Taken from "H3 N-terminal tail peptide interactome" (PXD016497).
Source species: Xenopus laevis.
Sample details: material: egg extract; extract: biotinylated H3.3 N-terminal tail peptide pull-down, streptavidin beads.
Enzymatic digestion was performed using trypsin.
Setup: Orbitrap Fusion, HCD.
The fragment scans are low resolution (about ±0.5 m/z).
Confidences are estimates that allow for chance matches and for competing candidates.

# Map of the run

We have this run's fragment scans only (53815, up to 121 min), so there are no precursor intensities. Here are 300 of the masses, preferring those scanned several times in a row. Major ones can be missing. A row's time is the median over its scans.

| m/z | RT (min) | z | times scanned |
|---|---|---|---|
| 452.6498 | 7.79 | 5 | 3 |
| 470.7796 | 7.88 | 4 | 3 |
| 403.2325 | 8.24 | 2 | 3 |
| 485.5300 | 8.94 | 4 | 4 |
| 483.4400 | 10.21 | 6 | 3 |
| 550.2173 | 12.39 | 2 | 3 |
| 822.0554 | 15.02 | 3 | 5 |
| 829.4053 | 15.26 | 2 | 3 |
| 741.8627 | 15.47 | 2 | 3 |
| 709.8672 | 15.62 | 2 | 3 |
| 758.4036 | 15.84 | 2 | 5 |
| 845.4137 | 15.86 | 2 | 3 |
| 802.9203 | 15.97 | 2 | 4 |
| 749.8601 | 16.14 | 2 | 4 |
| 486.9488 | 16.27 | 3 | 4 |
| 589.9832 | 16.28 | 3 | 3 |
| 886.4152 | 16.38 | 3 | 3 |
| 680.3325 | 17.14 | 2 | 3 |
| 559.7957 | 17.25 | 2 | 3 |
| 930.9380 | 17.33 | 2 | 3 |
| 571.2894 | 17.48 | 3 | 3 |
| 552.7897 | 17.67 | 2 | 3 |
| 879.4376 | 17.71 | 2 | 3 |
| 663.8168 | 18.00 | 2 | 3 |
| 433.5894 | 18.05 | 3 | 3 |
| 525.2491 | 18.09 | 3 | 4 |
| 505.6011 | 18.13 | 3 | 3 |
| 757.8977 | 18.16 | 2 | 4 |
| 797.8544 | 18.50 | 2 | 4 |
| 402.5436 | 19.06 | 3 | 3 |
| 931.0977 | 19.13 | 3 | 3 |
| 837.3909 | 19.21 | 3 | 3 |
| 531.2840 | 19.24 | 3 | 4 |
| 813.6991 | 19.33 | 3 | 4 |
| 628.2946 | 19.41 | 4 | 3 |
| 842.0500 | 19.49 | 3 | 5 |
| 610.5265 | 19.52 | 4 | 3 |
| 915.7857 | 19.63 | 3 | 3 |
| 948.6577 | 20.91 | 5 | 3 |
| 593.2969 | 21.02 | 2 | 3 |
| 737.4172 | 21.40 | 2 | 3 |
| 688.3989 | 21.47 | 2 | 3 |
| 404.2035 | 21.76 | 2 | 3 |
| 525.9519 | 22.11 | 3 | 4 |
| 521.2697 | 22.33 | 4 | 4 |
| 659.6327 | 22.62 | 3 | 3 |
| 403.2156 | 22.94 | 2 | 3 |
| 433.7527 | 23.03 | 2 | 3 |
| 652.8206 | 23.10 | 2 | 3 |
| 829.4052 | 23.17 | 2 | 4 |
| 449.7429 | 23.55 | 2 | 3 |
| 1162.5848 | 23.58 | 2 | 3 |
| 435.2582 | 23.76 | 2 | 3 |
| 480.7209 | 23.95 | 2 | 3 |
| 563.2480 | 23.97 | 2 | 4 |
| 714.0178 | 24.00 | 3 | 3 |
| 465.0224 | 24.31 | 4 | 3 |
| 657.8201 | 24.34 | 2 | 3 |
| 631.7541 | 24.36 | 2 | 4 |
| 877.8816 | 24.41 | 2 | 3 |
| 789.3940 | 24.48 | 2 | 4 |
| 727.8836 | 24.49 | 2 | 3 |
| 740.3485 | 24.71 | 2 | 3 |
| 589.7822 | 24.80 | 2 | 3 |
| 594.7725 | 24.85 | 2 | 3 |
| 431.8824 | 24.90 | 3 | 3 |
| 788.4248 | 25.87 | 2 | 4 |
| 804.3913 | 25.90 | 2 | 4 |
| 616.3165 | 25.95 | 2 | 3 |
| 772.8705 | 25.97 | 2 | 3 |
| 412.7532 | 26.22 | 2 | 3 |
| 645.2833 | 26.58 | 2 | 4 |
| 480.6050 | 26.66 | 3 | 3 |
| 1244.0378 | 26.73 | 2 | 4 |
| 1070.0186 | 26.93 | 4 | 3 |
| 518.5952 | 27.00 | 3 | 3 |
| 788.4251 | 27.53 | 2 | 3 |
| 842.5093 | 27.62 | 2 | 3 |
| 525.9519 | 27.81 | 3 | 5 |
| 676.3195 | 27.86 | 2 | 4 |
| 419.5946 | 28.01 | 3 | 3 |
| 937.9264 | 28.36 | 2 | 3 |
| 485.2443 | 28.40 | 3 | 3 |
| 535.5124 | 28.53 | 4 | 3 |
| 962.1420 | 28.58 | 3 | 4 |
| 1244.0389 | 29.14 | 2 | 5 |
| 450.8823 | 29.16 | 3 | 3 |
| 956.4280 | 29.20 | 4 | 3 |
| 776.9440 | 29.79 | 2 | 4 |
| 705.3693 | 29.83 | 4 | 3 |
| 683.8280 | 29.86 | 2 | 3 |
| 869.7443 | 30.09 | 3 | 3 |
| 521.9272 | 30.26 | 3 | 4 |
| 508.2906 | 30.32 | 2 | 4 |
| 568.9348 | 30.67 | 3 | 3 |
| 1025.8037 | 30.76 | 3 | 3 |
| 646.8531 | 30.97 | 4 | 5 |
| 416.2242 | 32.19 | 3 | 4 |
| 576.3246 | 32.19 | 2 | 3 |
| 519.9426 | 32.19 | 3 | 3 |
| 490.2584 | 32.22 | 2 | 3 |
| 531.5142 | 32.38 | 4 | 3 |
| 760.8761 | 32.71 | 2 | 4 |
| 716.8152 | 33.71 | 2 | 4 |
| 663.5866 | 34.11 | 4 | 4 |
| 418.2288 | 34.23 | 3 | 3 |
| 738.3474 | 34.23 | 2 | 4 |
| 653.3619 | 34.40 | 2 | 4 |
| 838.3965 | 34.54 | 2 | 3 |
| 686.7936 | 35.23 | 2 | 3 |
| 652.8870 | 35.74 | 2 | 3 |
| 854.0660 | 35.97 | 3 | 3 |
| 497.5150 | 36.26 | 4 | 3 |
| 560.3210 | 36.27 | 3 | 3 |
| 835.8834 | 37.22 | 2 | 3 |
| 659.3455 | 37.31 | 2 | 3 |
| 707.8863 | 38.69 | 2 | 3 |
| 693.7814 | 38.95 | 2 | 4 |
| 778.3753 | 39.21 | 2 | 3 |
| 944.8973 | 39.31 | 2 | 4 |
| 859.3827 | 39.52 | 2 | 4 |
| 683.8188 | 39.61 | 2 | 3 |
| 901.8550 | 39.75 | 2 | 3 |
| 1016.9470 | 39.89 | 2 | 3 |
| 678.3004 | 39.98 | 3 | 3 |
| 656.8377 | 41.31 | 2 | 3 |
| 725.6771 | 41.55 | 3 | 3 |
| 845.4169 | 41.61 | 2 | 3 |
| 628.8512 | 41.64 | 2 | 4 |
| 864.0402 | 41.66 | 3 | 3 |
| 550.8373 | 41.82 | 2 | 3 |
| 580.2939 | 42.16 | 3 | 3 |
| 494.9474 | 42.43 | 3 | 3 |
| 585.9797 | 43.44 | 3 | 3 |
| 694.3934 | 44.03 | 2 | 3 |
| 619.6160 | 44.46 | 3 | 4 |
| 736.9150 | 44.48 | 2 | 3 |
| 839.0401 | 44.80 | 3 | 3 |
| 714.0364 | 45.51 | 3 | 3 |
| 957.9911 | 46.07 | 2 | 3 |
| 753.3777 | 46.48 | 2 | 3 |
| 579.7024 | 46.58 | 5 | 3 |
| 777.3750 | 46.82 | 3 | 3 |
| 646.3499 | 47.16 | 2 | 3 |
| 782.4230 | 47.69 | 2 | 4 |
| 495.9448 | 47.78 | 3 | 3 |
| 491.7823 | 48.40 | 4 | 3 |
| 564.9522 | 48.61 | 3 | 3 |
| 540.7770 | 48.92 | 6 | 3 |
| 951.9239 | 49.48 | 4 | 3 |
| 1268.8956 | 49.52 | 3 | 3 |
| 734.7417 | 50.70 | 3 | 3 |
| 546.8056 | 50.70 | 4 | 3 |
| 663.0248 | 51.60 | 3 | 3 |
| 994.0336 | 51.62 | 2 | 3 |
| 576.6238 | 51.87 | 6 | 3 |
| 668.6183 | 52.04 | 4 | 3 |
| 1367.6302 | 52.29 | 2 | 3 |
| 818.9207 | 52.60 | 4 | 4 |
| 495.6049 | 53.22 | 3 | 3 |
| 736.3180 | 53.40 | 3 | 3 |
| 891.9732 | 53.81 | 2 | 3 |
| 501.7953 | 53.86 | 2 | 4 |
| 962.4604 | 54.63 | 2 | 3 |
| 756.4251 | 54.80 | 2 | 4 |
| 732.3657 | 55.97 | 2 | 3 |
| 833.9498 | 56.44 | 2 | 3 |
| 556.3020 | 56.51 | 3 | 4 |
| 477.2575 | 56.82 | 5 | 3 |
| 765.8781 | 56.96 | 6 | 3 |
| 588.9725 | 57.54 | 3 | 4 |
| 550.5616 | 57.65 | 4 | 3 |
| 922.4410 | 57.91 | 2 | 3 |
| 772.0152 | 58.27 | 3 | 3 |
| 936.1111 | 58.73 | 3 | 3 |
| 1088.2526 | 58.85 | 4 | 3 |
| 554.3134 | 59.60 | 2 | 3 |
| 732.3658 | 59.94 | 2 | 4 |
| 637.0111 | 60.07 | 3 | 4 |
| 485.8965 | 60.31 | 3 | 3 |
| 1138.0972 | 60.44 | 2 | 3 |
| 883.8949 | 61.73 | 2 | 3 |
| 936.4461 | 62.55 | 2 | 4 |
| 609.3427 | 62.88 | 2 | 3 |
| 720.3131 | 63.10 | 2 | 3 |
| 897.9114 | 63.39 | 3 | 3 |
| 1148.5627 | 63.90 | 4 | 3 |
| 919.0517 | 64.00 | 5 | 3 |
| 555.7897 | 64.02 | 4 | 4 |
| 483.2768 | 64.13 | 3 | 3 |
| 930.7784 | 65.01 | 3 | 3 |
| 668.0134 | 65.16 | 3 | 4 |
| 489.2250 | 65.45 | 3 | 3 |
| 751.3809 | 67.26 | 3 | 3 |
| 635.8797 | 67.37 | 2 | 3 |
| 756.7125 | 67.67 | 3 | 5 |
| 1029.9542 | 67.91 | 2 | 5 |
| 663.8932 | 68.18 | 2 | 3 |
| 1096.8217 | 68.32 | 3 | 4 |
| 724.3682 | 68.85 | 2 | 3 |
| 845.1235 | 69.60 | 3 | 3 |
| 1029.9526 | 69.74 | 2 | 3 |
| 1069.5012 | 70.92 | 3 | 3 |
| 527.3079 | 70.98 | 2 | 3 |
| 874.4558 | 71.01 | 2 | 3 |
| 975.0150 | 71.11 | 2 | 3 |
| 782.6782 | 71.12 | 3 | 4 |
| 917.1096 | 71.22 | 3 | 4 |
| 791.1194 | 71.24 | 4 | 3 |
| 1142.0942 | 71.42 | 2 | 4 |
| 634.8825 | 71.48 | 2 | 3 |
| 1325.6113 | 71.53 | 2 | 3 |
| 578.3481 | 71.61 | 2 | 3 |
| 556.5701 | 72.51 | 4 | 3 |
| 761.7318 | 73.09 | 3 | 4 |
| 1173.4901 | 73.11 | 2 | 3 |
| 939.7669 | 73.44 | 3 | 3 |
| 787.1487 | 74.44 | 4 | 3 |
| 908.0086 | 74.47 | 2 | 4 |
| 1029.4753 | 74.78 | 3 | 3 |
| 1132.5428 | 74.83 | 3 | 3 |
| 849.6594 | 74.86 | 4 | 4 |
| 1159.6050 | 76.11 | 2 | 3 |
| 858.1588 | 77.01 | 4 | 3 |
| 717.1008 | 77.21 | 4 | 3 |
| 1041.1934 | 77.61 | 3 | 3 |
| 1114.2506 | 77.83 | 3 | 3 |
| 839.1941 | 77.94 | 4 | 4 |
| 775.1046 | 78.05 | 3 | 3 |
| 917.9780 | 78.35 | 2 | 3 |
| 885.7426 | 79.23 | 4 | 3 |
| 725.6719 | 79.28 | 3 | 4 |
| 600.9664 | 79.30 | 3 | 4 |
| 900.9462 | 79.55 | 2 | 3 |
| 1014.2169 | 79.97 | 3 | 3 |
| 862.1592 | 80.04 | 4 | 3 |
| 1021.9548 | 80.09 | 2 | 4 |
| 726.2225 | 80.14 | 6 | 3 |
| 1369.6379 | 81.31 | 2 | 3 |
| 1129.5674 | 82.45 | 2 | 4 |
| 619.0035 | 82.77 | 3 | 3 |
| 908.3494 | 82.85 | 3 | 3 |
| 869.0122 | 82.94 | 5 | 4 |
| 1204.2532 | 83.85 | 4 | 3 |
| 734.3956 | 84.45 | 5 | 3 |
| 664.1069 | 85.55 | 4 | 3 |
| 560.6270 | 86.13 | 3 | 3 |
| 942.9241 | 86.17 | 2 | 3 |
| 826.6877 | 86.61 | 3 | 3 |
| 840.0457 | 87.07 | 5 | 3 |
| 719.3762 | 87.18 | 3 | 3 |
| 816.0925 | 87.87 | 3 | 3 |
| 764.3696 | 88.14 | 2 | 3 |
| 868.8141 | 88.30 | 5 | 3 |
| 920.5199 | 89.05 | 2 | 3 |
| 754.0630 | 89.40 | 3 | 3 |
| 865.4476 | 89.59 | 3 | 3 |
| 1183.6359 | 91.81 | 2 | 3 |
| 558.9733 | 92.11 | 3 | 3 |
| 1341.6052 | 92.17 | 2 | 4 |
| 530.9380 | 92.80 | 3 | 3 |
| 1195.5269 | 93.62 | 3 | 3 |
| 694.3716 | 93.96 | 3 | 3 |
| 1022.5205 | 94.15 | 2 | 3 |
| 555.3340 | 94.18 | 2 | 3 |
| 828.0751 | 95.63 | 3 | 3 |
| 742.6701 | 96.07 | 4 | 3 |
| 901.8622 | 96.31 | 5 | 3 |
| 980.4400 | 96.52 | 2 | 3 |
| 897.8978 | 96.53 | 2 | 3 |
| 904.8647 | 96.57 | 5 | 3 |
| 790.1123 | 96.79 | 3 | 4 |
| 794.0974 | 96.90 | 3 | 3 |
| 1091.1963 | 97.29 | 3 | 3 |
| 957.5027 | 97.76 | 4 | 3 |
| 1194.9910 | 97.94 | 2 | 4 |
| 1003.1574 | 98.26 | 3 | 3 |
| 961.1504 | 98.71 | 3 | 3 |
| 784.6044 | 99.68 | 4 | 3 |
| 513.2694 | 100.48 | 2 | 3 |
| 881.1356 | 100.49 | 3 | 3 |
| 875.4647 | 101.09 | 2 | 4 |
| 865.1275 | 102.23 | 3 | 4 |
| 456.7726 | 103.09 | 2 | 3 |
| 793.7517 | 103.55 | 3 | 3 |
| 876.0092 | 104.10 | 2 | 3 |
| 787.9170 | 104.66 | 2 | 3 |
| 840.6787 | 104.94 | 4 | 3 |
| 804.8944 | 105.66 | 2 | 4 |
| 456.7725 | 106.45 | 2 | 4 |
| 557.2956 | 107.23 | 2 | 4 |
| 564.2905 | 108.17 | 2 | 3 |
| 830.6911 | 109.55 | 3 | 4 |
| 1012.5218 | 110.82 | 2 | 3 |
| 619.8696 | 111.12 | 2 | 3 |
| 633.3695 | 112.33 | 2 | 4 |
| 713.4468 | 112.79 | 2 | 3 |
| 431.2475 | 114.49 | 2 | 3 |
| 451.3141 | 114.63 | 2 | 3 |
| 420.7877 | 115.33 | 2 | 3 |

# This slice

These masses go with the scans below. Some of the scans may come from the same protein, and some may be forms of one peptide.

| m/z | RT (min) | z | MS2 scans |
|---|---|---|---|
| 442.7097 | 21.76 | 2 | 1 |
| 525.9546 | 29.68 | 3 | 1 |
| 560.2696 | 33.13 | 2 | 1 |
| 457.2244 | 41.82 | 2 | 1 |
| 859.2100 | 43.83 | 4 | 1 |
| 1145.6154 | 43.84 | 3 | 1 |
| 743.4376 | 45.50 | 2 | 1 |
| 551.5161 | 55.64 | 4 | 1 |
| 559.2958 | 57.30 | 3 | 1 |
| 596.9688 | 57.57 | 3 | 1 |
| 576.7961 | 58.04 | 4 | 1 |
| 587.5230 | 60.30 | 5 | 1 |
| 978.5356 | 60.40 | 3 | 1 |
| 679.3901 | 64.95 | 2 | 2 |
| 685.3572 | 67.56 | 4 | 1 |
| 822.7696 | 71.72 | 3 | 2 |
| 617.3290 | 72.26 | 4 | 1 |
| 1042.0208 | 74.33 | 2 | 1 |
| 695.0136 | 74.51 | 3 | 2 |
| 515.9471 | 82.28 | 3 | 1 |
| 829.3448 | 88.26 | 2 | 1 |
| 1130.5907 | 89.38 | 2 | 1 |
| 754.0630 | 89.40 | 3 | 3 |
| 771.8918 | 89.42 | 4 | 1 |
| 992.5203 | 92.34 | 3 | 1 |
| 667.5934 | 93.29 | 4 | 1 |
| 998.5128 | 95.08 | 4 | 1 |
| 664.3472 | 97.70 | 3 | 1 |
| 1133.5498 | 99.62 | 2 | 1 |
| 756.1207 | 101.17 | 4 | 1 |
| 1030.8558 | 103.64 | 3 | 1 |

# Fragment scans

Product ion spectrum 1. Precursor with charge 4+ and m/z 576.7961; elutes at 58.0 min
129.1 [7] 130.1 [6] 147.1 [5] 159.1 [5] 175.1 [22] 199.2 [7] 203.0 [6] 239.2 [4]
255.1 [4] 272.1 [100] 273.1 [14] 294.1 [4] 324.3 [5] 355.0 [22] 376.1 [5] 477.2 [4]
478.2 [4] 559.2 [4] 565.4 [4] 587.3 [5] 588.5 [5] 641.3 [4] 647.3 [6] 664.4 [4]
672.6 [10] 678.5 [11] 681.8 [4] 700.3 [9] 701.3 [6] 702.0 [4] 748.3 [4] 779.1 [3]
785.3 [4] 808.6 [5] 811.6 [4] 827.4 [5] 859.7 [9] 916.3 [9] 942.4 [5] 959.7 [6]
Putative peptide: DSIDRLIEFTHTKTPYDPR (confidence 99%)
Protein: a variant or close relative of acetyl-CoA carboxylase (acaca.S, A0A1L8H7I7)
Peak assignments: y1 175.1 | y2 272.1 | y5 647.3 | y5++ 324.3 | y6 748.3 | y11++ 681.8 | y14++ 859.7 | b2 203.0 | b5 587.3 | b5++ 294.1 | b6 700.3 | b8 942.4 | b11++ 664.4 | b13++ 779.1 | b16++ 959.7 | b17+++ 678.5 | y2-NH3 255.1 | a5 559.2

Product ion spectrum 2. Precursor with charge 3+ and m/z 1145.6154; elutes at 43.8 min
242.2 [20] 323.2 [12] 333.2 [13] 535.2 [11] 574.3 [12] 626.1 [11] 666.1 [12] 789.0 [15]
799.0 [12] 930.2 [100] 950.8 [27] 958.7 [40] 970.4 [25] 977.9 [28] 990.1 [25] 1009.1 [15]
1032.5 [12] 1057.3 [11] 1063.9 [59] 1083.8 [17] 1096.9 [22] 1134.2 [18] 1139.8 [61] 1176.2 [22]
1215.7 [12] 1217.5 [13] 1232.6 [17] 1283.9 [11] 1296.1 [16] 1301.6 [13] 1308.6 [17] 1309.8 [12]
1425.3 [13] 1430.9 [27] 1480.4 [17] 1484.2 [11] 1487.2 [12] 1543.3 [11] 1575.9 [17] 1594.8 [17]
Putative peptide: LQLDDPSRVQQAELHKGPLPQIHSTALQGEK isolated at M+1 (confidence 90%)
Protein: acetyl-CoA carboxylase (acaca.S, A0A1L8H7I7)
Peak assignments: y3 333.2 | y5 574.3 | y6++ 323.2 | y9 970.4 | y10 1083.8 | y12 1308.6 | y15 1575.9 | y18++ 977.9 | y26++ 1425.3 | y26+++ 950.8 | b2 242.2 | b16++ 930.2 | b17++ 958.7 | b19++ 1063.9 | b21++ 1176.2 | b22++ 1232.6 | b23++ 1301.6 | b26++ 1430.9 | b27++ 1487.2 | b30+++ 1096.9 | y12 13C 1309.8

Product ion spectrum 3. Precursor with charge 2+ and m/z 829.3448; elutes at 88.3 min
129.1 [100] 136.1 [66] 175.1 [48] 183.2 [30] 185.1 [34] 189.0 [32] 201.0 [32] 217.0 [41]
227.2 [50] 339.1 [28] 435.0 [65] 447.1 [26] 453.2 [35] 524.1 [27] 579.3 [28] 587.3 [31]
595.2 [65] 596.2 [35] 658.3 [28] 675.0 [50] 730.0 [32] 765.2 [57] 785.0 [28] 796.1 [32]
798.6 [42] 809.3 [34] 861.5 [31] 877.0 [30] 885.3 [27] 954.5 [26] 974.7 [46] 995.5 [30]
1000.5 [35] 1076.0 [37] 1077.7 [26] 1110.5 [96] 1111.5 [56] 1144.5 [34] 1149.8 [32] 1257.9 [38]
Putative peptide: TDCDIDDDGLAAMFR (confidence 99%)
Protein: acetyl-CoA carboxylase (acaca.S, A0A1L8H7I7)
Peak assignments: y1 175.1 | y3 453.2 | y4 524.1 | y5 595.2 | y7 765.2 | y9 995.5 | y10 1110.5 | b2 217.0 | b4 435.0 | a2 189.0 | y10 13C 1111.5

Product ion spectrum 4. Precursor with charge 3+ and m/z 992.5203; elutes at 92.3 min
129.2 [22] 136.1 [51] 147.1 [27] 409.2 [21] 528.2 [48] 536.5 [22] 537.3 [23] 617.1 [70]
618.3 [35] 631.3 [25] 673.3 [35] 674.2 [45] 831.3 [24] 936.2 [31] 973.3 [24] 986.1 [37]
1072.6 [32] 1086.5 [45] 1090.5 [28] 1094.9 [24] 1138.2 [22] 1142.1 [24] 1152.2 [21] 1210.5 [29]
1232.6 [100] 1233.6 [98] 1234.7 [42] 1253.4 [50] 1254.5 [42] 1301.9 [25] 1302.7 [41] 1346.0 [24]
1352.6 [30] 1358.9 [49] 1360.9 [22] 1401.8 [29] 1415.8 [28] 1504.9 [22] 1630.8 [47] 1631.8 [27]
Putative peptide: RFQAQSLGTTYVYDIPEMFRQALIK (confidence 90%)
Protein: acetyl-CoA carboxylase (acaca.S, A0A1L8H7I7)
Peak assignments: y1 147.1 | y10 1232.6 | y10++ 617.1 | y11++ 673.3 | b5 631.3 | b7 831.3 | b10 1090.5 | b12 1352.6 | b14 1630.8 | b22++ 1301.9 | b23++ 1358.9 | a1 129.2 | immonium Y 136.1 | y10 13C 1233.6 | b14 13C 1631.8

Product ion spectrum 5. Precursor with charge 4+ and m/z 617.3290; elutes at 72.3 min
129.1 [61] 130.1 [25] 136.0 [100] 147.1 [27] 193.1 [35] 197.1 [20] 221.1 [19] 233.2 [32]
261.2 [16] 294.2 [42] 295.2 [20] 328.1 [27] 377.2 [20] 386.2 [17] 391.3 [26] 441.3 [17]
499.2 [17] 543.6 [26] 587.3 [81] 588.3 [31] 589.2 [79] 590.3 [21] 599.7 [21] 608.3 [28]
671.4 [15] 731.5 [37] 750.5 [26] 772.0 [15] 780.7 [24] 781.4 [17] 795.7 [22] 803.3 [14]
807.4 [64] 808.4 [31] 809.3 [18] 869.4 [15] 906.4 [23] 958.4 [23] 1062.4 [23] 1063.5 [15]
Putative peptide: GYVKDVDDGLKAAEVVGYPVMIK (confidence 90%)
Protein: a variant or close relative of acetyl-CoA carboxylase (acaca.S, A0A1L8H7I7)
Peak assignments: y1 147.1 | y3 391.3 | y5 587.3 | y5++ 294.2 | y6 750.5 | y7 807.4 | y8 906.4 | b2 221.1 | b10 1062.4 | b14++ 731.5 | y1-H2O 129.1 | b15-H2O++ 772.0 | a2 193.1 | immonium Y 136.0 | y5 13C 588.3 | y7 13C 808.4 | b10 13C 1063.5

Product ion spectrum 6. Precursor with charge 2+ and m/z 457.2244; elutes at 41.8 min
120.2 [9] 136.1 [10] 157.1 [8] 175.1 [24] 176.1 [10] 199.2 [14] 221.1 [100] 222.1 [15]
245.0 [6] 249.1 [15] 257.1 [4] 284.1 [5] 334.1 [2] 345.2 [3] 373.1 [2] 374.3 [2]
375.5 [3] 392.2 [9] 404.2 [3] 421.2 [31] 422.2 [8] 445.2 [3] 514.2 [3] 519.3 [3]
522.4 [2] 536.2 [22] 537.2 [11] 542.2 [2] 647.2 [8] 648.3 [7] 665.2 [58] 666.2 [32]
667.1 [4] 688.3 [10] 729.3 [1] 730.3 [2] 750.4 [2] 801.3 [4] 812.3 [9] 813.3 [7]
Putative peptide: TFEDFVR (confidence 95%)
Protein: acetyl-CoA carboxylase (acaca.S, A0A1L8H7I7)
Peak assignments: y1 175.1 | y3 421.2 | y4 536.2 | y5 665.2 | y6 812.3 | b2 249.1 | y1-H2O 157.1 | y2-NH3 257.1 | y3-NH3 404.2 | y4-NH3 519.3 | y5-H2O 647.2 | a2 221.1 | immonium F 120.2 | y3 13C 422.2 | y4 13C 537.2 | y5 13C 666.2

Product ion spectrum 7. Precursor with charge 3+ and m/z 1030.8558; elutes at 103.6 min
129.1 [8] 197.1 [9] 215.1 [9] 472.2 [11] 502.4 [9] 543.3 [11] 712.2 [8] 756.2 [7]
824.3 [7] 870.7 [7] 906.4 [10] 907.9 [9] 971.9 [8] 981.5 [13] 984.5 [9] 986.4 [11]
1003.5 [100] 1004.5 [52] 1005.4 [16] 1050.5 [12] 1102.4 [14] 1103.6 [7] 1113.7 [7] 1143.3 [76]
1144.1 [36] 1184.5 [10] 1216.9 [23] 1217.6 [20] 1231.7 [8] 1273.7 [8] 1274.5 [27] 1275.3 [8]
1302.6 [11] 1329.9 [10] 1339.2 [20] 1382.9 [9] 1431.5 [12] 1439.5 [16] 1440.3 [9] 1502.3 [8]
Putative peptide: VNNSEDFPNLFRQVQAEVPGSPIFVMR (confidence 90%)
Protein: a variant or close relative of acetyl-CoA carboxylase (acaca.S, A0A1L8H7I7)
Peak assignments: y8 906.4 | y9 1003.5 | y9++ 502.4 | y10 1102.4 | y11 1231.7 | y12 1302.6 | y16++ 907.9 | y17++ 981.5 | y20++ 1143.3 | y21++ 1216.9 | y22++ 1274.5 | y23++ 1339.2 | y25++ 1439.5 | y17-H2O++ 971.9 | b2-NH3 197.1 | y23-H2O++ or y23-NH3++ 1329.9 | y9 13C 1004.5 | y10 13C 1103.6

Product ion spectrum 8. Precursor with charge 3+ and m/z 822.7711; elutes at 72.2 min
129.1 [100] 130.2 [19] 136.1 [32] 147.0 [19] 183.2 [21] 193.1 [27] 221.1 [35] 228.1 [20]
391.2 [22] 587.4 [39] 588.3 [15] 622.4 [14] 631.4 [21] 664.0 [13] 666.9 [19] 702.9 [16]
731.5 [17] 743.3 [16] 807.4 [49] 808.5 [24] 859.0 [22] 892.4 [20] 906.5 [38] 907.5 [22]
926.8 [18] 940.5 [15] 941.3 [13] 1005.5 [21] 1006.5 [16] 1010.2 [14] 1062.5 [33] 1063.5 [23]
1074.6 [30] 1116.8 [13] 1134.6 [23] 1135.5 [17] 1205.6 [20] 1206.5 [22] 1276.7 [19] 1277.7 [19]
Same neutral mass as scan 5, in a different charge state and at about the same time. Shared peaks include scan 5's b2, b10, b14++, y1, y3, y5, y7 and y8.
Putative peptide: GYVKDVDDGLKAAEVVGYPVMIK (confidence 99%)
Protein: a variant or close relative of acetyl-CoA carboxylase (acaca.S, A0A1L8H7I7)
Peak assignments: y1 147.0 | y3 391.2 | y5 587.4 | y7 807.4 | y8 906.5 | y9 1005.5 | y10 1134.6 | y11 1205.6 | y12 1276.7 | y13++ 702.9 | y19++ 1010.2 | b2 221.1 | b8 892.4 | b10 1062.5 | b12++ 631.4 | b13++ 666.9 | b14++ 731.5 | b17++ 859.0 | b18++ 940.5 | y1-H2O 129.1 | b12-H2O++ 622.4 | a2 193.1 | immonium Y 136.1 | y5 13C 588.3 | y7 13C 808.5 | y8 13C 907.5 | y9 13C 1006.5 | b10 13C 1063.5 | y10 13C 1135.5

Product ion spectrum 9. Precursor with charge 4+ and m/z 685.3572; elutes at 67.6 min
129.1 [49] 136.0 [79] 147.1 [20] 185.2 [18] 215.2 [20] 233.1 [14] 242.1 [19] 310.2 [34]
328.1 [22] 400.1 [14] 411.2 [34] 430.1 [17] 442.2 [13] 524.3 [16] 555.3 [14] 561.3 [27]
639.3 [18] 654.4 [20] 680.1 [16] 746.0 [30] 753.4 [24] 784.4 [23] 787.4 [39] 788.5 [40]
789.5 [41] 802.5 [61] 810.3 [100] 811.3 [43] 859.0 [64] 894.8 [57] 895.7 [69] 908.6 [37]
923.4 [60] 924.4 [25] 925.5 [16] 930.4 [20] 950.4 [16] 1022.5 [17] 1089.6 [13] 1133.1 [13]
Putative peptide: MTLKSPEYPDGRDIIVIGNDITYK (confidence 99%)
Protein: acetyl-CoA carboxylase (acaca.S, A0A1L8H7I7)
Peak assignments: y1 147.1 | y2 310.2 | y3 411.2 | y5 639.3 | y6 753.4 | y7 810.3 | y8 923.4 | y9 1022.5 | y16++ 894.8 | y19++ 1089.6 | y20++ 1133.1 | b2 233.1 | b5 561.3 | b7 787.4 | b8 950.4 | b13++ 746.0 | b14++ 802.5 | b15++ 859.0 | b16++ 908.6 | y1-H2O 129.1 | b3-H2O 328.1 | y4 or b9++ 524.3 | immonium Y 136.0 | y7 13C 811.3 | y8 13C 924.4

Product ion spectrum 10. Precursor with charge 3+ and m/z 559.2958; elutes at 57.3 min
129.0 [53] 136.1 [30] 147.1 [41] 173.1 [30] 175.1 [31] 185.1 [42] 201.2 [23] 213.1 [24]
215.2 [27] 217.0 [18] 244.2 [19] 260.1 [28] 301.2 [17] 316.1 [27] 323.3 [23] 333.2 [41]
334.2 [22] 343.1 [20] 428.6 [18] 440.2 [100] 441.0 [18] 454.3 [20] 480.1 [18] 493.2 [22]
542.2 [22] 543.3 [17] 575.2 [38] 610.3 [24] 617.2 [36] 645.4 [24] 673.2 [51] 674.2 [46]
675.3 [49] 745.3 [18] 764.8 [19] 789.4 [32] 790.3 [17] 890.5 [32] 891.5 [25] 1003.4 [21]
Putative peptide: MQEKGVITDVIEWK (confidence 99%)
Protein: a variant or close relative of acetyl-CoA carboxylase (acaca.S, A0A1L8H7I7)
Peak assignments: y1 147.1 | y2 333.2 | y4 575.2 | y6 789.4 | y7 890.5 | y8 1003.4 | b2 260.1 | b6 673.2 | y1-H2O 129.0 | y2-NH3 316.1 | b10-H2O++ 542.2 | y6 13C 790.3

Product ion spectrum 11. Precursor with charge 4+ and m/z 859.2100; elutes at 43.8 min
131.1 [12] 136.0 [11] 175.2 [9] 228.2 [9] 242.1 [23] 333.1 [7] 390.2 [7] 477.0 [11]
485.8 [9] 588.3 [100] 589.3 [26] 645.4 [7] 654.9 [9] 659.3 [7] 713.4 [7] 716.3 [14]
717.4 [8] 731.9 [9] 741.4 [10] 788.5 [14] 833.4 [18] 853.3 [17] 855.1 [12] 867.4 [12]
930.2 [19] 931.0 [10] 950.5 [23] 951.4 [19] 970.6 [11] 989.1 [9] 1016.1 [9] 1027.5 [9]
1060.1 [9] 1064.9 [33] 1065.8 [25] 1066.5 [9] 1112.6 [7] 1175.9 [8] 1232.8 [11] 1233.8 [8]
Putative peptide: LQLDDPSRVQQAELHKGPLPQIHSTALQGEK (confidence 90%)
Protein: acetyl-CoA carboxylase (acaca.S, A0A1L8H7I7)
Peak assignments: y3 333.1 | y6 645.4 | y8 833.4 | y9 970.6 | y9++ 485.8 | y12++ 654.9 | y15++ 788.5 | y27+++ 989.1 | y28+++ 1027.5 | y29+++ 1064.9 | b2 242.1 | b16++ 930.2 | b21++ 1175.9 | b22++ 1232.8 | y10-NH3 1066.5 | a7 or b13++ 741.4 | prec-H2O++++ 855.1

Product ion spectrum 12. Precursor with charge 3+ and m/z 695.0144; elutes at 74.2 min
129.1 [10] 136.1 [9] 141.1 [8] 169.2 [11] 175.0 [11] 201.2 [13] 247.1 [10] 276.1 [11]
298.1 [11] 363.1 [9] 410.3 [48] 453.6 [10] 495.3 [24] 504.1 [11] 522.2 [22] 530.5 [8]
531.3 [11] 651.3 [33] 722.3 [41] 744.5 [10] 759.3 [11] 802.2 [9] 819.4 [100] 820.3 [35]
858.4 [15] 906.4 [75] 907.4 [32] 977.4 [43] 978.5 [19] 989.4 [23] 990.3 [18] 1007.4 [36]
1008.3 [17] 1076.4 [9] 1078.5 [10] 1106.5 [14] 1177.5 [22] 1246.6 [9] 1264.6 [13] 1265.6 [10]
Putative peptide: MDLQRDFTVASPAEFVTR (confidence 99%)
Protein: acetyl-CoA carboxylase (acaca.S, A0A1L8H7I7)
Peak assignments: y1 175.0 | y2 276.1 | y4 522.2 | y5 651.3 | y6 722.3 | y7 819.4 | y7++ 410.3 | y9 977.4 | y10 1076.4 | b2 247.1 | b6 759.3 | b8 1007.4 | b9 1106.5 | b11 1264.6 | b8-H2O 989.4 | b11-H2O 1246.6 | b7++ or y8++ 453.6 | y8 or b7 906.4 | b10 or y11 1177.5 | y7 13C 820.3 | y9 13C 978.5 | b8-H2O 13C 990.3 | b8 13C 1008.3 | b11 13C 1265.6

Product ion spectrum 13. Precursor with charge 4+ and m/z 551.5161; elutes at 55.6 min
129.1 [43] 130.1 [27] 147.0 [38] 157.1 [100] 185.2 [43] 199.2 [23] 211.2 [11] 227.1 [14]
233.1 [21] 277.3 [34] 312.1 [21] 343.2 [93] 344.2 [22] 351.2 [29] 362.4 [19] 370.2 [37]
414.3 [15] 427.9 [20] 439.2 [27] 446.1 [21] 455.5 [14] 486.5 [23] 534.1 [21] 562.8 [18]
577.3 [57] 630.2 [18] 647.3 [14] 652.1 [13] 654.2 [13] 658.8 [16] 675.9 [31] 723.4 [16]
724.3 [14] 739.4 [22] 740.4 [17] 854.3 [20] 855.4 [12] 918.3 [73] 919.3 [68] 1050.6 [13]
Putative peptide: HMFHVAWEDPVDPYKGFK (confidence 99%)
Protein: a variant or close relative of acetyl-CoA carboxylase (acaca.S, A0A1L8H7I7)
Peak assignments: y1 147.0 | y3 351.2 | y6 739.4 | y6++ 370.2 | y7 854.3 | y7++ 427.9 | y9 1050.6 | b4++ 277.3 | b5 652.1 | b6 723.4 | b6++ 362.4 | b7++ 455.5 | b9++ 577.3 | y1-H2O 129.1 | y7 13C 855.4

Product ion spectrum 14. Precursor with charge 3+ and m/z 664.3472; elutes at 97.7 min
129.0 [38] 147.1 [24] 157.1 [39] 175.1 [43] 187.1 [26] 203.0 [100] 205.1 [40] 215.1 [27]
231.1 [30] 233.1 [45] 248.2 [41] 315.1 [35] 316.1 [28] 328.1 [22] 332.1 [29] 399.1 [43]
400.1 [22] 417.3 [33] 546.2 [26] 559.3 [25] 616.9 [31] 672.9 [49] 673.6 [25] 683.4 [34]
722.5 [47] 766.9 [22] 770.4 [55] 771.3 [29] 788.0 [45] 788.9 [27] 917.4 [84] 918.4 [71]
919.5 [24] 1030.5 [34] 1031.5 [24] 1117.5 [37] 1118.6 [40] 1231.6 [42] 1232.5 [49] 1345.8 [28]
Putative peptide: SDLTMVLNSIFSHAQVTK (confidence 99%)
Protein: acetyl-CoA carboxylase (acaca.S, A0A1L8H7I7)
Peak assignments: y1 147.1 | y2 248.2 | y5 546.2 | y6 683.4 | y7 770.4 | y8 917.4 | y9 1030.5 | y10 1117.5 | y10++ 559.3 | y11 1231.6 | y12++ 672.9 | y13++ 722.5 | y14++ 788.0 | b2 203.0 | b4 417.3 | y2-NH3 231.1 | a2 175.1 | y7 13C 771.3 | y9 13C 1031.5

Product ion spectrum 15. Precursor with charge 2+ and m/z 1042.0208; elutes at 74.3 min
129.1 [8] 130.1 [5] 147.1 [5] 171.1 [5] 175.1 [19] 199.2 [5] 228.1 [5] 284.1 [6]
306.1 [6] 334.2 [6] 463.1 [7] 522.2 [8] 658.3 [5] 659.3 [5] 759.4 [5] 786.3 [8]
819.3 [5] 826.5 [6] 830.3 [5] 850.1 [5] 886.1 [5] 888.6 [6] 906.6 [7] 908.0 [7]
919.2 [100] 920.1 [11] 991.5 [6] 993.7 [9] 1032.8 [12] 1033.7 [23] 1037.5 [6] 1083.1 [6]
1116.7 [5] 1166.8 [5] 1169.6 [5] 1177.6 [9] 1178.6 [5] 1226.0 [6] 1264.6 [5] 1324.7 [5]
The same neutral mass as scan 12, in a different charge state and at about the same time. Shared peaks include scan 12's b6, b11, y1, y4 and y7.
Putative peptide: MDLQRDFTVASPAEFVTR (confidence 90%)
Protein: acetyl-CoA carboxylase (acaca.S, A0A1L8H7I7)
Peak assignments: y1 175.1 | y4 522.2 | y7 819.3 | y12 1324.7 | y16++ 919.2 | b6 759.4 | b11 1264.6 | y11 or b10 1177.6 | prec-H2O++ 1032.8

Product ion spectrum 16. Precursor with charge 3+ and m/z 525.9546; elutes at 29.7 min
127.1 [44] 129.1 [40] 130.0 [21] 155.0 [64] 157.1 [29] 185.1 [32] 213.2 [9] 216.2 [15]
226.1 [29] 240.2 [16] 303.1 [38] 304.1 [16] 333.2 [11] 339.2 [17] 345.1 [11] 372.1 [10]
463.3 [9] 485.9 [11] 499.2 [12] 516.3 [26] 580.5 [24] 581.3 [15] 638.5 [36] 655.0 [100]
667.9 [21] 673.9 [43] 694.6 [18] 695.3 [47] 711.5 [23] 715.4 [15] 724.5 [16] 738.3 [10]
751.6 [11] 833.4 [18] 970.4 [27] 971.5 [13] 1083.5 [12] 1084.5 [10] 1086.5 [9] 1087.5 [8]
Compared with scan 11, this peptide measures about 1857.97 Da lighter. Shared peaks include scan 11's y3, y8, y9, y9++ and y12++.
Putative peptide: GPLPQIHSTALQGEK (confidence 99%)
Protein: acetyl-CoA carboxylase (acaca.S, A0A1L8H7I7)
Peak assignments: y3 333.2 | y8 833.4 | y9 970.4 | y9++ 485.9 | y10 1083.5 | y12++ 655.0 | y13++ 711.5 | b2 155.0 | b7++ 372.1 | b14++ 715.4 | y1-H2O 129.1 | a2 127.1 | a3 240.2 | y9 13C 971.5 | y10 13C 1084.5

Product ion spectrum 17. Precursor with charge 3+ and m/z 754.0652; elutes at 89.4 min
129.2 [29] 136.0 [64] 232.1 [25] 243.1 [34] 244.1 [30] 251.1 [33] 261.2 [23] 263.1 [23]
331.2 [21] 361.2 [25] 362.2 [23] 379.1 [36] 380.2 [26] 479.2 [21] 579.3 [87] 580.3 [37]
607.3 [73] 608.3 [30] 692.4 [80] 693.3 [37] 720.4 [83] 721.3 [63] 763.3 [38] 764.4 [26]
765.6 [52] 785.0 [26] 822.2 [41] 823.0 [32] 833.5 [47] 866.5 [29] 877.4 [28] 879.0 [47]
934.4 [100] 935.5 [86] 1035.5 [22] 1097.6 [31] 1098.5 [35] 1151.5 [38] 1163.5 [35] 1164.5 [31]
Putative peptide: HLEVQILSDQYGNAISLFGR (confidence 99%)
Protein: acetyl-CoA carboxylase (acaca.S, A0A1L8H7I7)
Peak assignments: y2 232.1 | y3 379.1 | y5 579.3 | y6 692.4 | y7 763.3 | y8 877.4 | y9 934.4 | y10 1097.6 | b2 251.1 | b4 479.2 | b5 607.3 | b6 720.4 | b7 833.5 | b9 1035.5 | b10 1163.5 | b14++ 785.0 | immonium Y 136.0 | y5 13C 580.3 | b5 13C 608.3 | y6 13C 693.3 | b10 13C 1164.5

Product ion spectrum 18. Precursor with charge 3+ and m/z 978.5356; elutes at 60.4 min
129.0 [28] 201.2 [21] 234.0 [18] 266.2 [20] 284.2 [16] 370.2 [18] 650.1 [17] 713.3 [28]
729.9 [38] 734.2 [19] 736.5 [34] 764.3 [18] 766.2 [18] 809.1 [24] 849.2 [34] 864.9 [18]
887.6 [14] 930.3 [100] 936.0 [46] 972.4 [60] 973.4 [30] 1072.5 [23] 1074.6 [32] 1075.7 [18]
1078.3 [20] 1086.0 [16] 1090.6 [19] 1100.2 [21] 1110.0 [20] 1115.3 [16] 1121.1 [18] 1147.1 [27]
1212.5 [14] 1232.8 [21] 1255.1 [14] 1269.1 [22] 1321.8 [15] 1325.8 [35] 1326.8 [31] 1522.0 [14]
Putative peptide: RIPVQAVWAGWGHASENPKLPELLHK (confidence 90%)
Protein: acetyl-CoA carboxylase (acaca.S, A0A1L8H7I7)
Peak assignments: y2 284.2 | y6 736.5 | y7 849.2 | y9 1074.6 | y19++ 1086.0 | b4++ 234.0 | b7 764.3 | b10 1078.3 | b12 1321.8 | b13++ 729.9 | b15++ 809.1 | b17++ 930.3 | b22++ 1212.5 | b23++ 1269.1 | b24++ 1325.8 | b20-H2O++ 1090.6 | a1 or y1-H2O 129.0 | prec-H2O+++ 972.4 | y9 13C 1075.7

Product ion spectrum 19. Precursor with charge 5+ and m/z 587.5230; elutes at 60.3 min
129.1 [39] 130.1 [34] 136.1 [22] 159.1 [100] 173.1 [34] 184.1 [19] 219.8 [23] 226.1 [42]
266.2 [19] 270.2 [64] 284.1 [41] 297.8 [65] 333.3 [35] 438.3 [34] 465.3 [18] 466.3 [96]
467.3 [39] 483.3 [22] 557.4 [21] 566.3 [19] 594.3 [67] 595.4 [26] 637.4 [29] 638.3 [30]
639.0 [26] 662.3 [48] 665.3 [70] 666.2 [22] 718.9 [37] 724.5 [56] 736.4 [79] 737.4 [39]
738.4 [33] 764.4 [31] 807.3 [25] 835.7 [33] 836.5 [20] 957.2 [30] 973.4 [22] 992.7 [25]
Same neutral mass as scan 18, in a different charge state and at about the same time. The peaks in common include scan 18's b7, y2 and y6.
Putative peptide: RIPVQAVWAGWGHASENPKLPELLHK (confidence 99%)
Protein: acetyl-CoA carboxylase (acaca.S, A0A1L8H7I7)
Peak assignments: y2 284.1 | y6 736.4 | y14++ 807.3 | y15++ 835.7 | y15+++ 557.4 | y17++ 957.2 | y17+++ 638.3 | y18++ 992.7 | y18+++ 662.3 | b2 270.2 | b2++ 136.1 | b3++ 184.1 | b4 466.3 | b5 594.3 | b5++ 297.8 | b6 665.3 | b6++ 333.3 | b7 764.4 | y2-H2O 266.2 | a5 566.3 | a6 637.4 | a1 or y1-H2O 129.1 | immonium W 159.1 | b4 13C 467.3 | b5 13C 595.4 | b6 13C 666.2 | y6 13C 737.4

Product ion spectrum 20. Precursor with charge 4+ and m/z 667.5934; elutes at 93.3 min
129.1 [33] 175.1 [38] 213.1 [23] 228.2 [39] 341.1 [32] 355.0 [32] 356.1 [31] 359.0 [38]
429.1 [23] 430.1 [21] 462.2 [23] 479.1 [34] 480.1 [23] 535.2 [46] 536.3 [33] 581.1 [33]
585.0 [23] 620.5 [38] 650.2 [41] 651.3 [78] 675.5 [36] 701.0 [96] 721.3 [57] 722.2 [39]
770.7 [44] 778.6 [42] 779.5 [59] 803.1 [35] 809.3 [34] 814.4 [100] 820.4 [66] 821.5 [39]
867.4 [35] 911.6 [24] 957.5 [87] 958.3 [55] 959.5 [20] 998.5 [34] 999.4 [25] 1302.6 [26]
Putative peptide: VQAERPDAMLGVVCGALHVADVNFR (confidence 99%)
Protein: a variant or close relative of acetyl-CoA carboxylase (acaca.S, A0A1L8H7I7)
Peak assignments: y1 175.1 | y4 535.2 | y5 650.2 | y6 721.3 | y7 820.4 | y8 957.5 | y12++ 651.3 | y13++ 701.0 | y23+++ 814.4 | b2 228.2 | b6++ 341.1 | b8 867.4 | b9 998.5 | b11++ 585.0 | y7 13C 821.5 | y8 13C 958.3 | b9 13C 999.4

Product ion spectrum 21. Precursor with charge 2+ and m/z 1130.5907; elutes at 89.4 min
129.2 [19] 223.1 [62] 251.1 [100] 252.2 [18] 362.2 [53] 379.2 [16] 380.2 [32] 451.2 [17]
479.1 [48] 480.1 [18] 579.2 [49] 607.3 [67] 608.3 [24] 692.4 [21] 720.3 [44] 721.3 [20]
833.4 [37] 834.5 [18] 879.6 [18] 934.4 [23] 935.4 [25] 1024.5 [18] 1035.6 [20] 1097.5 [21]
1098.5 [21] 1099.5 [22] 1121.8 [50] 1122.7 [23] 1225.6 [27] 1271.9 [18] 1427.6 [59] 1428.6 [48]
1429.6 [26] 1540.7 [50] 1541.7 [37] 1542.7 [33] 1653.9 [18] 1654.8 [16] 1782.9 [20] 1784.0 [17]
Same neutral mass as scan 17, at another charge and at about the same time. The peaks in common include that scan's b5, b6, b7, b9, y3, y5, y9 and y10.
Putative peptide: HLEVQILSDQYGNAISLFGR (confidence 99%)
Protein: acetyl-CoA carboxylase (acaca.S, A0A1L8H7I7)
Peak assignments: y3 379.2 | y5 579.2 | y9 934.4 | y10 1097.5 | y11 1225.6 | y13 1427.6 | y14 1540.7 | y15 1653.9 | b2 251.1 | b3 380.2 | b4 479.1 | b5 607.3 | b6 720.3 | b7 833.4 | b9 1035.6 | b3-H2O 362.2 | a2 223.1 | a4 451.2 | y6 or a6 692.4 | prec-H2O++ 1121.8 | b4 13C 480.1 | b5 13C 608.3 | b6 13C 721.3 | b7 13C 834.5 | y13 13C 1428.6 | y14 13C 1541.7 | y15 13C 1654.8

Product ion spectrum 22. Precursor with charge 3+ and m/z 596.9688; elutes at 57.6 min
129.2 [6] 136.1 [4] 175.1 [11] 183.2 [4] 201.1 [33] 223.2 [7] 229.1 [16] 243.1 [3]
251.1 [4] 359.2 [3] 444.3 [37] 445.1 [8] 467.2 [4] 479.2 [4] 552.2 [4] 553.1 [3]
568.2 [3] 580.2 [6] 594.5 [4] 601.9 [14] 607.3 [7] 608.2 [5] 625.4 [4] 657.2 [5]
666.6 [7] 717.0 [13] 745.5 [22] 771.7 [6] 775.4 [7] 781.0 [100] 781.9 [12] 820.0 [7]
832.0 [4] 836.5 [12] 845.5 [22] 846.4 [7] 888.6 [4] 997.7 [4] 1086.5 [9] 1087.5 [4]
Putative peptide: VEAGTEVTDYRFFVR (confidence 99%)
Protein: acetyl-CoA carboxylase (acaca.S, A0A1L8H7I7)
Peak assignments: y1 175.1 | y4 568.2 | y6++ 444.3 | y8++ 552.2 | y9++ 601.9 | y10++ 666.6 | y11++ 717.0 | y12++ 745.5 | y13++ 781.0 | y14++ 845.5 | b2 229.1 | y8-NH3 1086.5 | y14-H2O++ 836.5 | a2 201.1 | immonium Y 136.1 | y8-NH3 13C 1087.5

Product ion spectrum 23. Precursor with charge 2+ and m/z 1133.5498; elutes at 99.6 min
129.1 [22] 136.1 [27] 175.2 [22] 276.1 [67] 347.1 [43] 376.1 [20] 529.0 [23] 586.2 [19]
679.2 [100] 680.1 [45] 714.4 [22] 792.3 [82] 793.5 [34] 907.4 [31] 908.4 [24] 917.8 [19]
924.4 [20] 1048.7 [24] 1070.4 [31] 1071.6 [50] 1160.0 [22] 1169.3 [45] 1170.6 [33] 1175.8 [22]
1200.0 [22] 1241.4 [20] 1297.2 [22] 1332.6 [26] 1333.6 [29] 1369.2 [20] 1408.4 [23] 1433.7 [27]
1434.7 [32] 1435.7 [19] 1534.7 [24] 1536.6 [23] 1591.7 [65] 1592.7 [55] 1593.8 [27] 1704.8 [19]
Putative peptide: FQAQSLGTTYVYDIPEMFR (confidence 99%)
Protein: acetyl-CoA carboxylase (acaca.S, A0A1L8H7I7)
Peak assignments: y1 175.2 | y5 679.2 | y6 792.3 | y7 907.4 | y8 1070.4 | y9 1169.3 | y10 1332.6 | y11 1433.7 | y12 1534.7 | y13 1591.7 | y14 1704.8 | b2 276.1 | b3 347.1 | b7-H2O 714.4 | immonium Y 136.1 | y5 13C 680.1 | y6 13C 793.5 | y13 13C 1592.7

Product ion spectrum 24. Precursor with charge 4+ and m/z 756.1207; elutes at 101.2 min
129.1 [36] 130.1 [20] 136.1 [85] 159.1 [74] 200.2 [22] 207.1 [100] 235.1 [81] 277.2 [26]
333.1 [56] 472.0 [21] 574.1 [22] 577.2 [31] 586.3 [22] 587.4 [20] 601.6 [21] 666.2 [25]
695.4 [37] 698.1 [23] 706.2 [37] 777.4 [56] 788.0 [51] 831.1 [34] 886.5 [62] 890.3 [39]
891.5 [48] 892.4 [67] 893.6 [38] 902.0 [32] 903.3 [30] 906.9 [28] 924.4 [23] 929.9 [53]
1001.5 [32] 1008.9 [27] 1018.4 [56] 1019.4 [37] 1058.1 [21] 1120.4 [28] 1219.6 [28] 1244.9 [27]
Putative peptide: AYLWDNNKDVVEWLEKQLAEEDGTR (confidence 99%)
Protein: a variant or close relative of acetyl-CoA carboxylase (acaca.S, A0A1L8H7I7)
Peak assignments: y3 333.1 | y5 577.2 | y6 706.2 | y7 777.4 | y8 890.3 | y9 1018.4 | y10++ 574.1 | y13++ 788.0 | y15++ 902.0 | y15+++ 601.6 | y17++ 1008.9 | y21++ 1244.9 | b2 235.1 | b9 1120.4 | b10 1219.6 | a2 207.1 | immonium Y 136.1 | immonium W 159.1 | y9 13C 1019.4

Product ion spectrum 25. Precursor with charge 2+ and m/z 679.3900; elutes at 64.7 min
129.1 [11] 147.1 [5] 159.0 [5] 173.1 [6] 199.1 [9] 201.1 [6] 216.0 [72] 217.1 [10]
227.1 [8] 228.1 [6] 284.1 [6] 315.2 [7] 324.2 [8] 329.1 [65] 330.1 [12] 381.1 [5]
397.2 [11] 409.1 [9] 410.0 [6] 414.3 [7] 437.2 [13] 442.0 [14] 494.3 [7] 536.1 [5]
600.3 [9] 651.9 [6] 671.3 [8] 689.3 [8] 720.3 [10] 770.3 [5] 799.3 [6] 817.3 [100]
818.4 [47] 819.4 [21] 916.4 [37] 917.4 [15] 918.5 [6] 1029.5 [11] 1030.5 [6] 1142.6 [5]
Putative peptide: TNLIVPPEIYAK (confidence 99%)
Protein: acetyl-CoA carboxylase (acaca.S, A0A1L8H7I7)
Peak assignments: y1 147.1 | y3 381.1 | y4 494.3 | y6 720.3 | y7 817.3 | y7++ 409.1 | y8 916.4 | y9 1029.5 | y10 1142.6 | b2 216.0 | b3 329.1 | b4 442.0 | y1-H2O 129.1 | y2-NH3 201.1 | y7-H2O 799.3 | b2-NH3 199.1 | a4 414.3 | y7 13C 818.4 | y8 13C 917.4 | y9 13C 1030.5

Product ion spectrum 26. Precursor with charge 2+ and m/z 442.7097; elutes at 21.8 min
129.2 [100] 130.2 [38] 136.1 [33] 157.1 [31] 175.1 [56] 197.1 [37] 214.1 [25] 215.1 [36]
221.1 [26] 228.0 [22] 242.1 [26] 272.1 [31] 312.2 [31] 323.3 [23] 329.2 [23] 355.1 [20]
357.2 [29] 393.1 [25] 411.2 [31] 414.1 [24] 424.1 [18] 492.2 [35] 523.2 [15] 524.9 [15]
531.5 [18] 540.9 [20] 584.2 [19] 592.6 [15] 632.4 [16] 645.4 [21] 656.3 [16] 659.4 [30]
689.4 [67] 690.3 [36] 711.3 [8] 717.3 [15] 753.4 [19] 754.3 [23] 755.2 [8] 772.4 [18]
Putative peptide: MGGM[Oxidation]VAFR (confidence 65%); or M[Oxidation]GGMVAFR (confidence 25%)
Protein: acetyl-CoA carboxylase (acaca.S, A0A1L8H7I7)
Peak assignments for the leading candidate: y1 175.1 | y4 492.2 | y7 753.4 | y1-H2O 157.1 | b3-H2O 228.0 | b4 or y3 393.1

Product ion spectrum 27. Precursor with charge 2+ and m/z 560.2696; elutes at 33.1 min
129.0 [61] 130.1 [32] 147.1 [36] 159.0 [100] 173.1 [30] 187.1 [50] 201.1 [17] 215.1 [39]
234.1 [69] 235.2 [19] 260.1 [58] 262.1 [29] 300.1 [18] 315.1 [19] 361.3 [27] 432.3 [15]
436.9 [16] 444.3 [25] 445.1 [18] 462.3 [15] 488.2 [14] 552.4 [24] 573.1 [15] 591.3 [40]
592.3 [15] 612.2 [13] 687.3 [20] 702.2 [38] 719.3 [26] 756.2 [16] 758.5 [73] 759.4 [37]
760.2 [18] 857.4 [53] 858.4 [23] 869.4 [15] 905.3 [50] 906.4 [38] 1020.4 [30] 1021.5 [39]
Putative peptide: VDWQESDLK (confidence 99%)
Protein: acetyl-CoA carboxylase (acaca.S, A0A1L8H7I7)
Peak assignments: y1 147.1 | y2 260.1 | y4 462.3 | y5 591.3 | y6 719.3 | y7 905.3 | y8 1020.4 | b2 215.1 | y1-H2O 129.0 | a2 187.1 | y7-H2O++ or y4-H2O 444.3 | immonium W 159.0 | y5 13C 592.3

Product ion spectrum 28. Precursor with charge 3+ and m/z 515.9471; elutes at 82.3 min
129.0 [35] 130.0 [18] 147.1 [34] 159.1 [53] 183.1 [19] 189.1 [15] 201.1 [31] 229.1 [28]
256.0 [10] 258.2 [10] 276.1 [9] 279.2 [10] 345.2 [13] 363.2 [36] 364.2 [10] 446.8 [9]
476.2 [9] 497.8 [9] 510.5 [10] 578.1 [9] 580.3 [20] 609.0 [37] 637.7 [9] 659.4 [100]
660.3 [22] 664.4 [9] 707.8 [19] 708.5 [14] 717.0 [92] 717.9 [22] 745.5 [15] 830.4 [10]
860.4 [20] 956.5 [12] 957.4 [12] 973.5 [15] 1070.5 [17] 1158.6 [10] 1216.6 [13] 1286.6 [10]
Putative peptide: IDTGWLDRLISEK (confidence 99%)
Protein: acetyl-CoA carboxylase (acaca.S, A0A1L8H7I7) (or a close relative)
Peak assignments: y1 147.1 | y2 276.1 | y3 363.2 | y4 476.2 | y6 745.5 | y7 860.4 | y8 973.5 | y9++ 580.3 | y10 1216.6 | y10++ 609.0 | y11++ 659.4 | y12++ 717.0 | b2 229.1 | b8 957.4 | b9 1070.5 | y1-H2O 129.0 | y2-H2O 258.2 | y3-H2O 345.2 | y8-NH3 956.5 | a2 201.1 | immonium W 159.1 | y3 13C 364.2

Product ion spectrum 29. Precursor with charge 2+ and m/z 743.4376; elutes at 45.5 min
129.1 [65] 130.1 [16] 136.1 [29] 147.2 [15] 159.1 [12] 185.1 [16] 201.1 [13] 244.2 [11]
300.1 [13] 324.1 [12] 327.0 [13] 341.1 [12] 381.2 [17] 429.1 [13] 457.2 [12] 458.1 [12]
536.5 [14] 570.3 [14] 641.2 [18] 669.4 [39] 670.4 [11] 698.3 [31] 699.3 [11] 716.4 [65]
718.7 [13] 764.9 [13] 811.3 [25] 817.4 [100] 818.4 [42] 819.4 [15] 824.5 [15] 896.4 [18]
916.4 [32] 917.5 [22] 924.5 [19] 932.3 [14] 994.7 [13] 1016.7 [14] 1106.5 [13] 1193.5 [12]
Against scan 25, this peptide measures about 128.10 Da heavier. The peaks in common include scan 25's y1, y3, y7 and y8. Shifted by that mass: scan 25's b3 to 457.2 (b4 here), b4 to 570.3 (b5 here).
Putative peptide: KTNLIVPPEIYAK (confidence 90%)
Protein: acetyl-CoA carboxylase (acaca.S, A0A1L8H7I7)
Peak assignments: y1 147.2 | y3 381.2 | y7 817.4 | y8 916.4 | b4 457.2 | b5 570.3 | b6 669.4 | y1-H2O 129.1 | y2-NH3 201.1 | b3-NH3 327.0 | immonium Y 136.1 | b6 13C 670.4 | y7 13C 818.4 | y8 13C 917.5

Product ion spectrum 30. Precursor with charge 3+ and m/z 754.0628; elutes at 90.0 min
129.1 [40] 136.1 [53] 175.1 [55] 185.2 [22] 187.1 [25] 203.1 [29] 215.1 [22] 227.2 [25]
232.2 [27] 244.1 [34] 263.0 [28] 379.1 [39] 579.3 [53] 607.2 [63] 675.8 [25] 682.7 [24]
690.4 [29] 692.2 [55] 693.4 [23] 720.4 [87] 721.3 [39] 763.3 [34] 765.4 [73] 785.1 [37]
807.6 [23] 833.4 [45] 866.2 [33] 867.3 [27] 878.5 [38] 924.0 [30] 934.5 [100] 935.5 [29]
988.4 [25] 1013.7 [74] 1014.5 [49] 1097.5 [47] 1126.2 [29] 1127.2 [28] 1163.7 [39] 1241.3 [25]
Same neutral mass as scan 21, in a different charge state. The peaks in common include that scan's b5, b6, b7, y3, y5, y9 and y10.
Putative peptide: HLEVQILSDQYGNAISLFGR (confidence 99%)
Protein: acetyl-CoA carboxylase (acaca.S, A0A1L8H7I7)
Peak assignments: y1 175.1 | y2 232.2 | y3 379.1 | y5 579.3 | y7 763.3 | y9 934.5 | y10 1097.5 | b5 607.2 | b6 720.4 | b7 833.4 | b10 1163.7 | b14++ 785.1 | y2-NH3 215.1 | y6 or b12++ 692.2 | immonium Y 136.1 | b6 13C 721.3 | y9 13C 935.5

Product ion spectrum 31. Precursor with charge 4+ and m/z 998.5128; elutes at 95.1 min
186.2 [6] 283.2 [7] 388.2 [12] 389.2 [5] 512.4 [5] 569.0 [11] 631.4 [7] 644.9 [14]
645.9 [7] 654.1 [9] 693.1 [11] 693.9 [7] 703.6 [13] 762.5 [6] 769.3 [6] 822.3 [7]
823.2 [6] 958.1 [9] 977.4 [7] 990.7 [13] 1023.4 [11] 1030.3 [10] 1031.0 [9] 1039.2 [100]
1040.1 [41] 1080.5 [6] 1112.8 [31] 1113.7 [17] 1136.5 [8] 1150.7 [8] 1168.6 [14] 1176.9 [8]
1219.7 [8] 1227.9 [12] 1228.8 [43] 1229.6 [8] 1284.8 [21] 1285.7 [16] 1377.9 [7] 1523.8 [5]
Putative peptide: KEMAQYASNITSVLCQFPSQQIANILDSHAATLNRK (confidence 90%)
Protein: acetyl-CoA carboxylase (acaca.S, A0A1L8H7I7)
Peak assignments: y5 631.4 | y14 1523.8 | y14++ 762.5 | y18++ 990.7 | y19++ 1039.2 | y19+++ 693.1 | y21++ 1176.9 | y22++ 1227.9 | y23++ 1284.8 | y25++ 1377.9 | b7 822.3 | b9 1023.4 | b10 1136.5 | b10++ 569.0 | b17++ 958.1 | y19-H2O++ 1030.3 | b12-H2O++ 654.1 | y20++ or y10 1112.8

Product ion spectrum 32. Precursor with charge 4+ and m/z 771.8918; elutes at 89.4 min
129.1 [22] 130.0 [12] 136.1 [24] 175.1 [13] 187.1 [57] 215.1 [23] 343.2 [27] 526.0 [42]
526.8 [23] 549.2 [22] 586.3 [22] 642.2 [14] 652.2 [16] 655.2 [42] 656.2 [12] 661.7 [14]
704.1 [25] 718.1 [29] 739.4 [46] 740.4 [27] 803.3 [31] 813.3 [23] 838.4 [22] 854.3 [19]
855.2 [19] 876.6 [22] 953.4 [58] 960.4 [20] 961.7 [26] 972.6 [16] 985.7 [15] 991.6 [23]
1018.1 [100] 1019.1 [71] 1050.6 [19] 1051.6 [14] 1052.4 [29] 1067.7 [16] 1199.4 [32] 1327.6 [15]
Relative to scan 13, the neutral mass is about 881.50 Da heavier. Recurring here: scan 13's y6, y7 and y9. Shifted by that mass, divided by the ion's charge: scan 13's b4++ to 718.1 (b12++ here), b6++ to 803.3 (b14++ here), b9++ to 1018.1 (b17++ here).
Putative peptide: IGLAEEIRHMFHVAWEDPVDPYKGFK (confidence 90%)
Protein: a variant or close relative of acetyl-CoA carboxylase (acaca.S, A0A1L8H7I7)
Peak assignments: y5 642.2 | y6 739.4 | y7 854.3 | y8 953.4 | y9 1050.6 | y9++ 526.0 | b12++ 718.1 | b14++ 803.3 | b16++ 960.4 | b17++ 1018.1 | y1-H2O 129.1 | immonium Y 136.1 | y6 13C 740.4 | y9 13C 1051.6

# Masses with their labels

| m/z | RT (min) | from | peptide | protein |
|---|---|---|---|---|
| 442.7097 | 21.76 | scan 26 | MGGM[Oxidation]VAFR (site uncertain) | acaca.S |
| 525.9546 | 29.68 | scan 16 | GPLPQIHSTALQGEK | acaca.S |
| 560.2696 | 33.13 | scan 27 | VDWQESDLK | acaca.S |
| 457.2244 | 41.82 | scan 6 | TFEDFVR | acaca.S |
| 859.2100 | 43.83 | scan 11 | LQLDDPSRVQQAELHKGPLPQIHSTALQGEK | acaca.S |
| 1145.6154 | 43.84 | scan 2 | LQLDDPSRVQQAELHKGPLPQIHSTALQGEK isolated at M+1 | acaca.S |
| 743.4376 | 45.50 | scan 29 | KTNLIVPPEIYAK | acaca.S |
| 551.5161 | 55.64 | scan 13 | HMFHVAWEDPVDPYKGFK | a variant or close relative of acaca.S |
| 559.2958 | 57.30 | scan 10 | MQEKGVITDVIEWK | a variant or close relative of acaca.S |
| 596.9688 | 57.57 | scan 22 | VEAGTEVTDYRFFVR | acaca.S |
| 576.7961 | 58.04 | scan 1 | DSIDRLIEFTHTKTPYDPR | a variant or close relative of acaca.S |
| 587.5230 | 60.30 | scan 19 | RIPVQAVWAGWGHASENPKLPELLHK | acaca.S |
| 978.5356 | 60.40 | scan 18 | RIPVQAVWAGWGHASENPKLPELLHK | acaca.S |
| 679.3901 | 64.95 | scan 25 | TNLIVPPEIYAK | acaca.S |
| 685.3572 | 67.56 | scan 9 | MTLKSPEYPDGRDIIVIGNDITYK | acaca.S |
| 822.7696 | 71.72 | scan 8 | GYVKDVDDGLKAAEVVGYPVMIK | a variant or close relative of acaca.S |
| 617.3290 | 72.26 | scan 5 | GYVKDVDDGLKAAEVVGYPVMIK | a variant or close relative of acaca.S |
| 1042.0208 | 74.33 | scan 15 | MDLQRDFTVASPAEFVTR | acaca.S |
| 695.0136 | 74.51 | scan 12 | MDLQRDFTVASPAEFVTR | acaca.S |
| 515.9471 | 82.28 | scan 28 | IDTGWLDRLISEK | acaca.S (or a close relative) |
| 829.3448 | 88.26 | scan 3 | TDCDIDDDGLAAMFR | acaca.S |
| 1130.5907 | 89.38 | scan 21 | HLEVQILSDQYGNAISLFGR | acaca.S |
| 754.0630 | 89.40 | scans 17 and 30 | HLEVQILSDQYGNAISLFGR | acaca.S |
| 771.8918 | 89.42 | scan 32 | IGLAEEIRHMFHVAWEDPVDPYKGFK | a variant or close relative of acaca.S |
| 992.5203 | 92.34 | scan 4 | RFQAQSLGTTYVYDIPEMFRQALIK | acaca.S |
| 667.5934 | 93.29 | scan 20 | VQAERPDAMLGVVCGALHVADVNFR | a variant or close relative of acaca.S |
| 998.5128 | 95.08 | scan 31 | KEMAQYASNITSVLCQFPSQQIANILDSHAATLNRK | acaca.S |
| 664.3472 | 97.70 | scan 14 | SDLTMVLNSIFSHAQVTK | acaca.S |
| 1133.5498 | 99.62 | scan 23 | FQAQSLGTTYVYDIPEMFR | acaca.S |
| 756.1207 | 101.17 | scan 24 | AYLWDNNKDVVEWLEKQLAEEDGTR | a variant or close relative of acaca.S |
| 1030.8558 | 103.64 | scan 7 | VNNSEDFPNLFRQVQAEVPGSPIFVMR | a variant or close relative of acaca.S |

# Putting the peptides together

- Scans 1, 2, 3, 4, 5, 6, 7, 8, 9, 10, 11, 12, 13, 14, 15, 16, 17, 18, 19, 20, 21, 22, 23, 24, 25, 26, 27, 28, 29, 30, 31 and 32: 26 peptides of acetyl-CoA carboxylase (acaca.S, A0A1L8H7I7) or of its close relatives.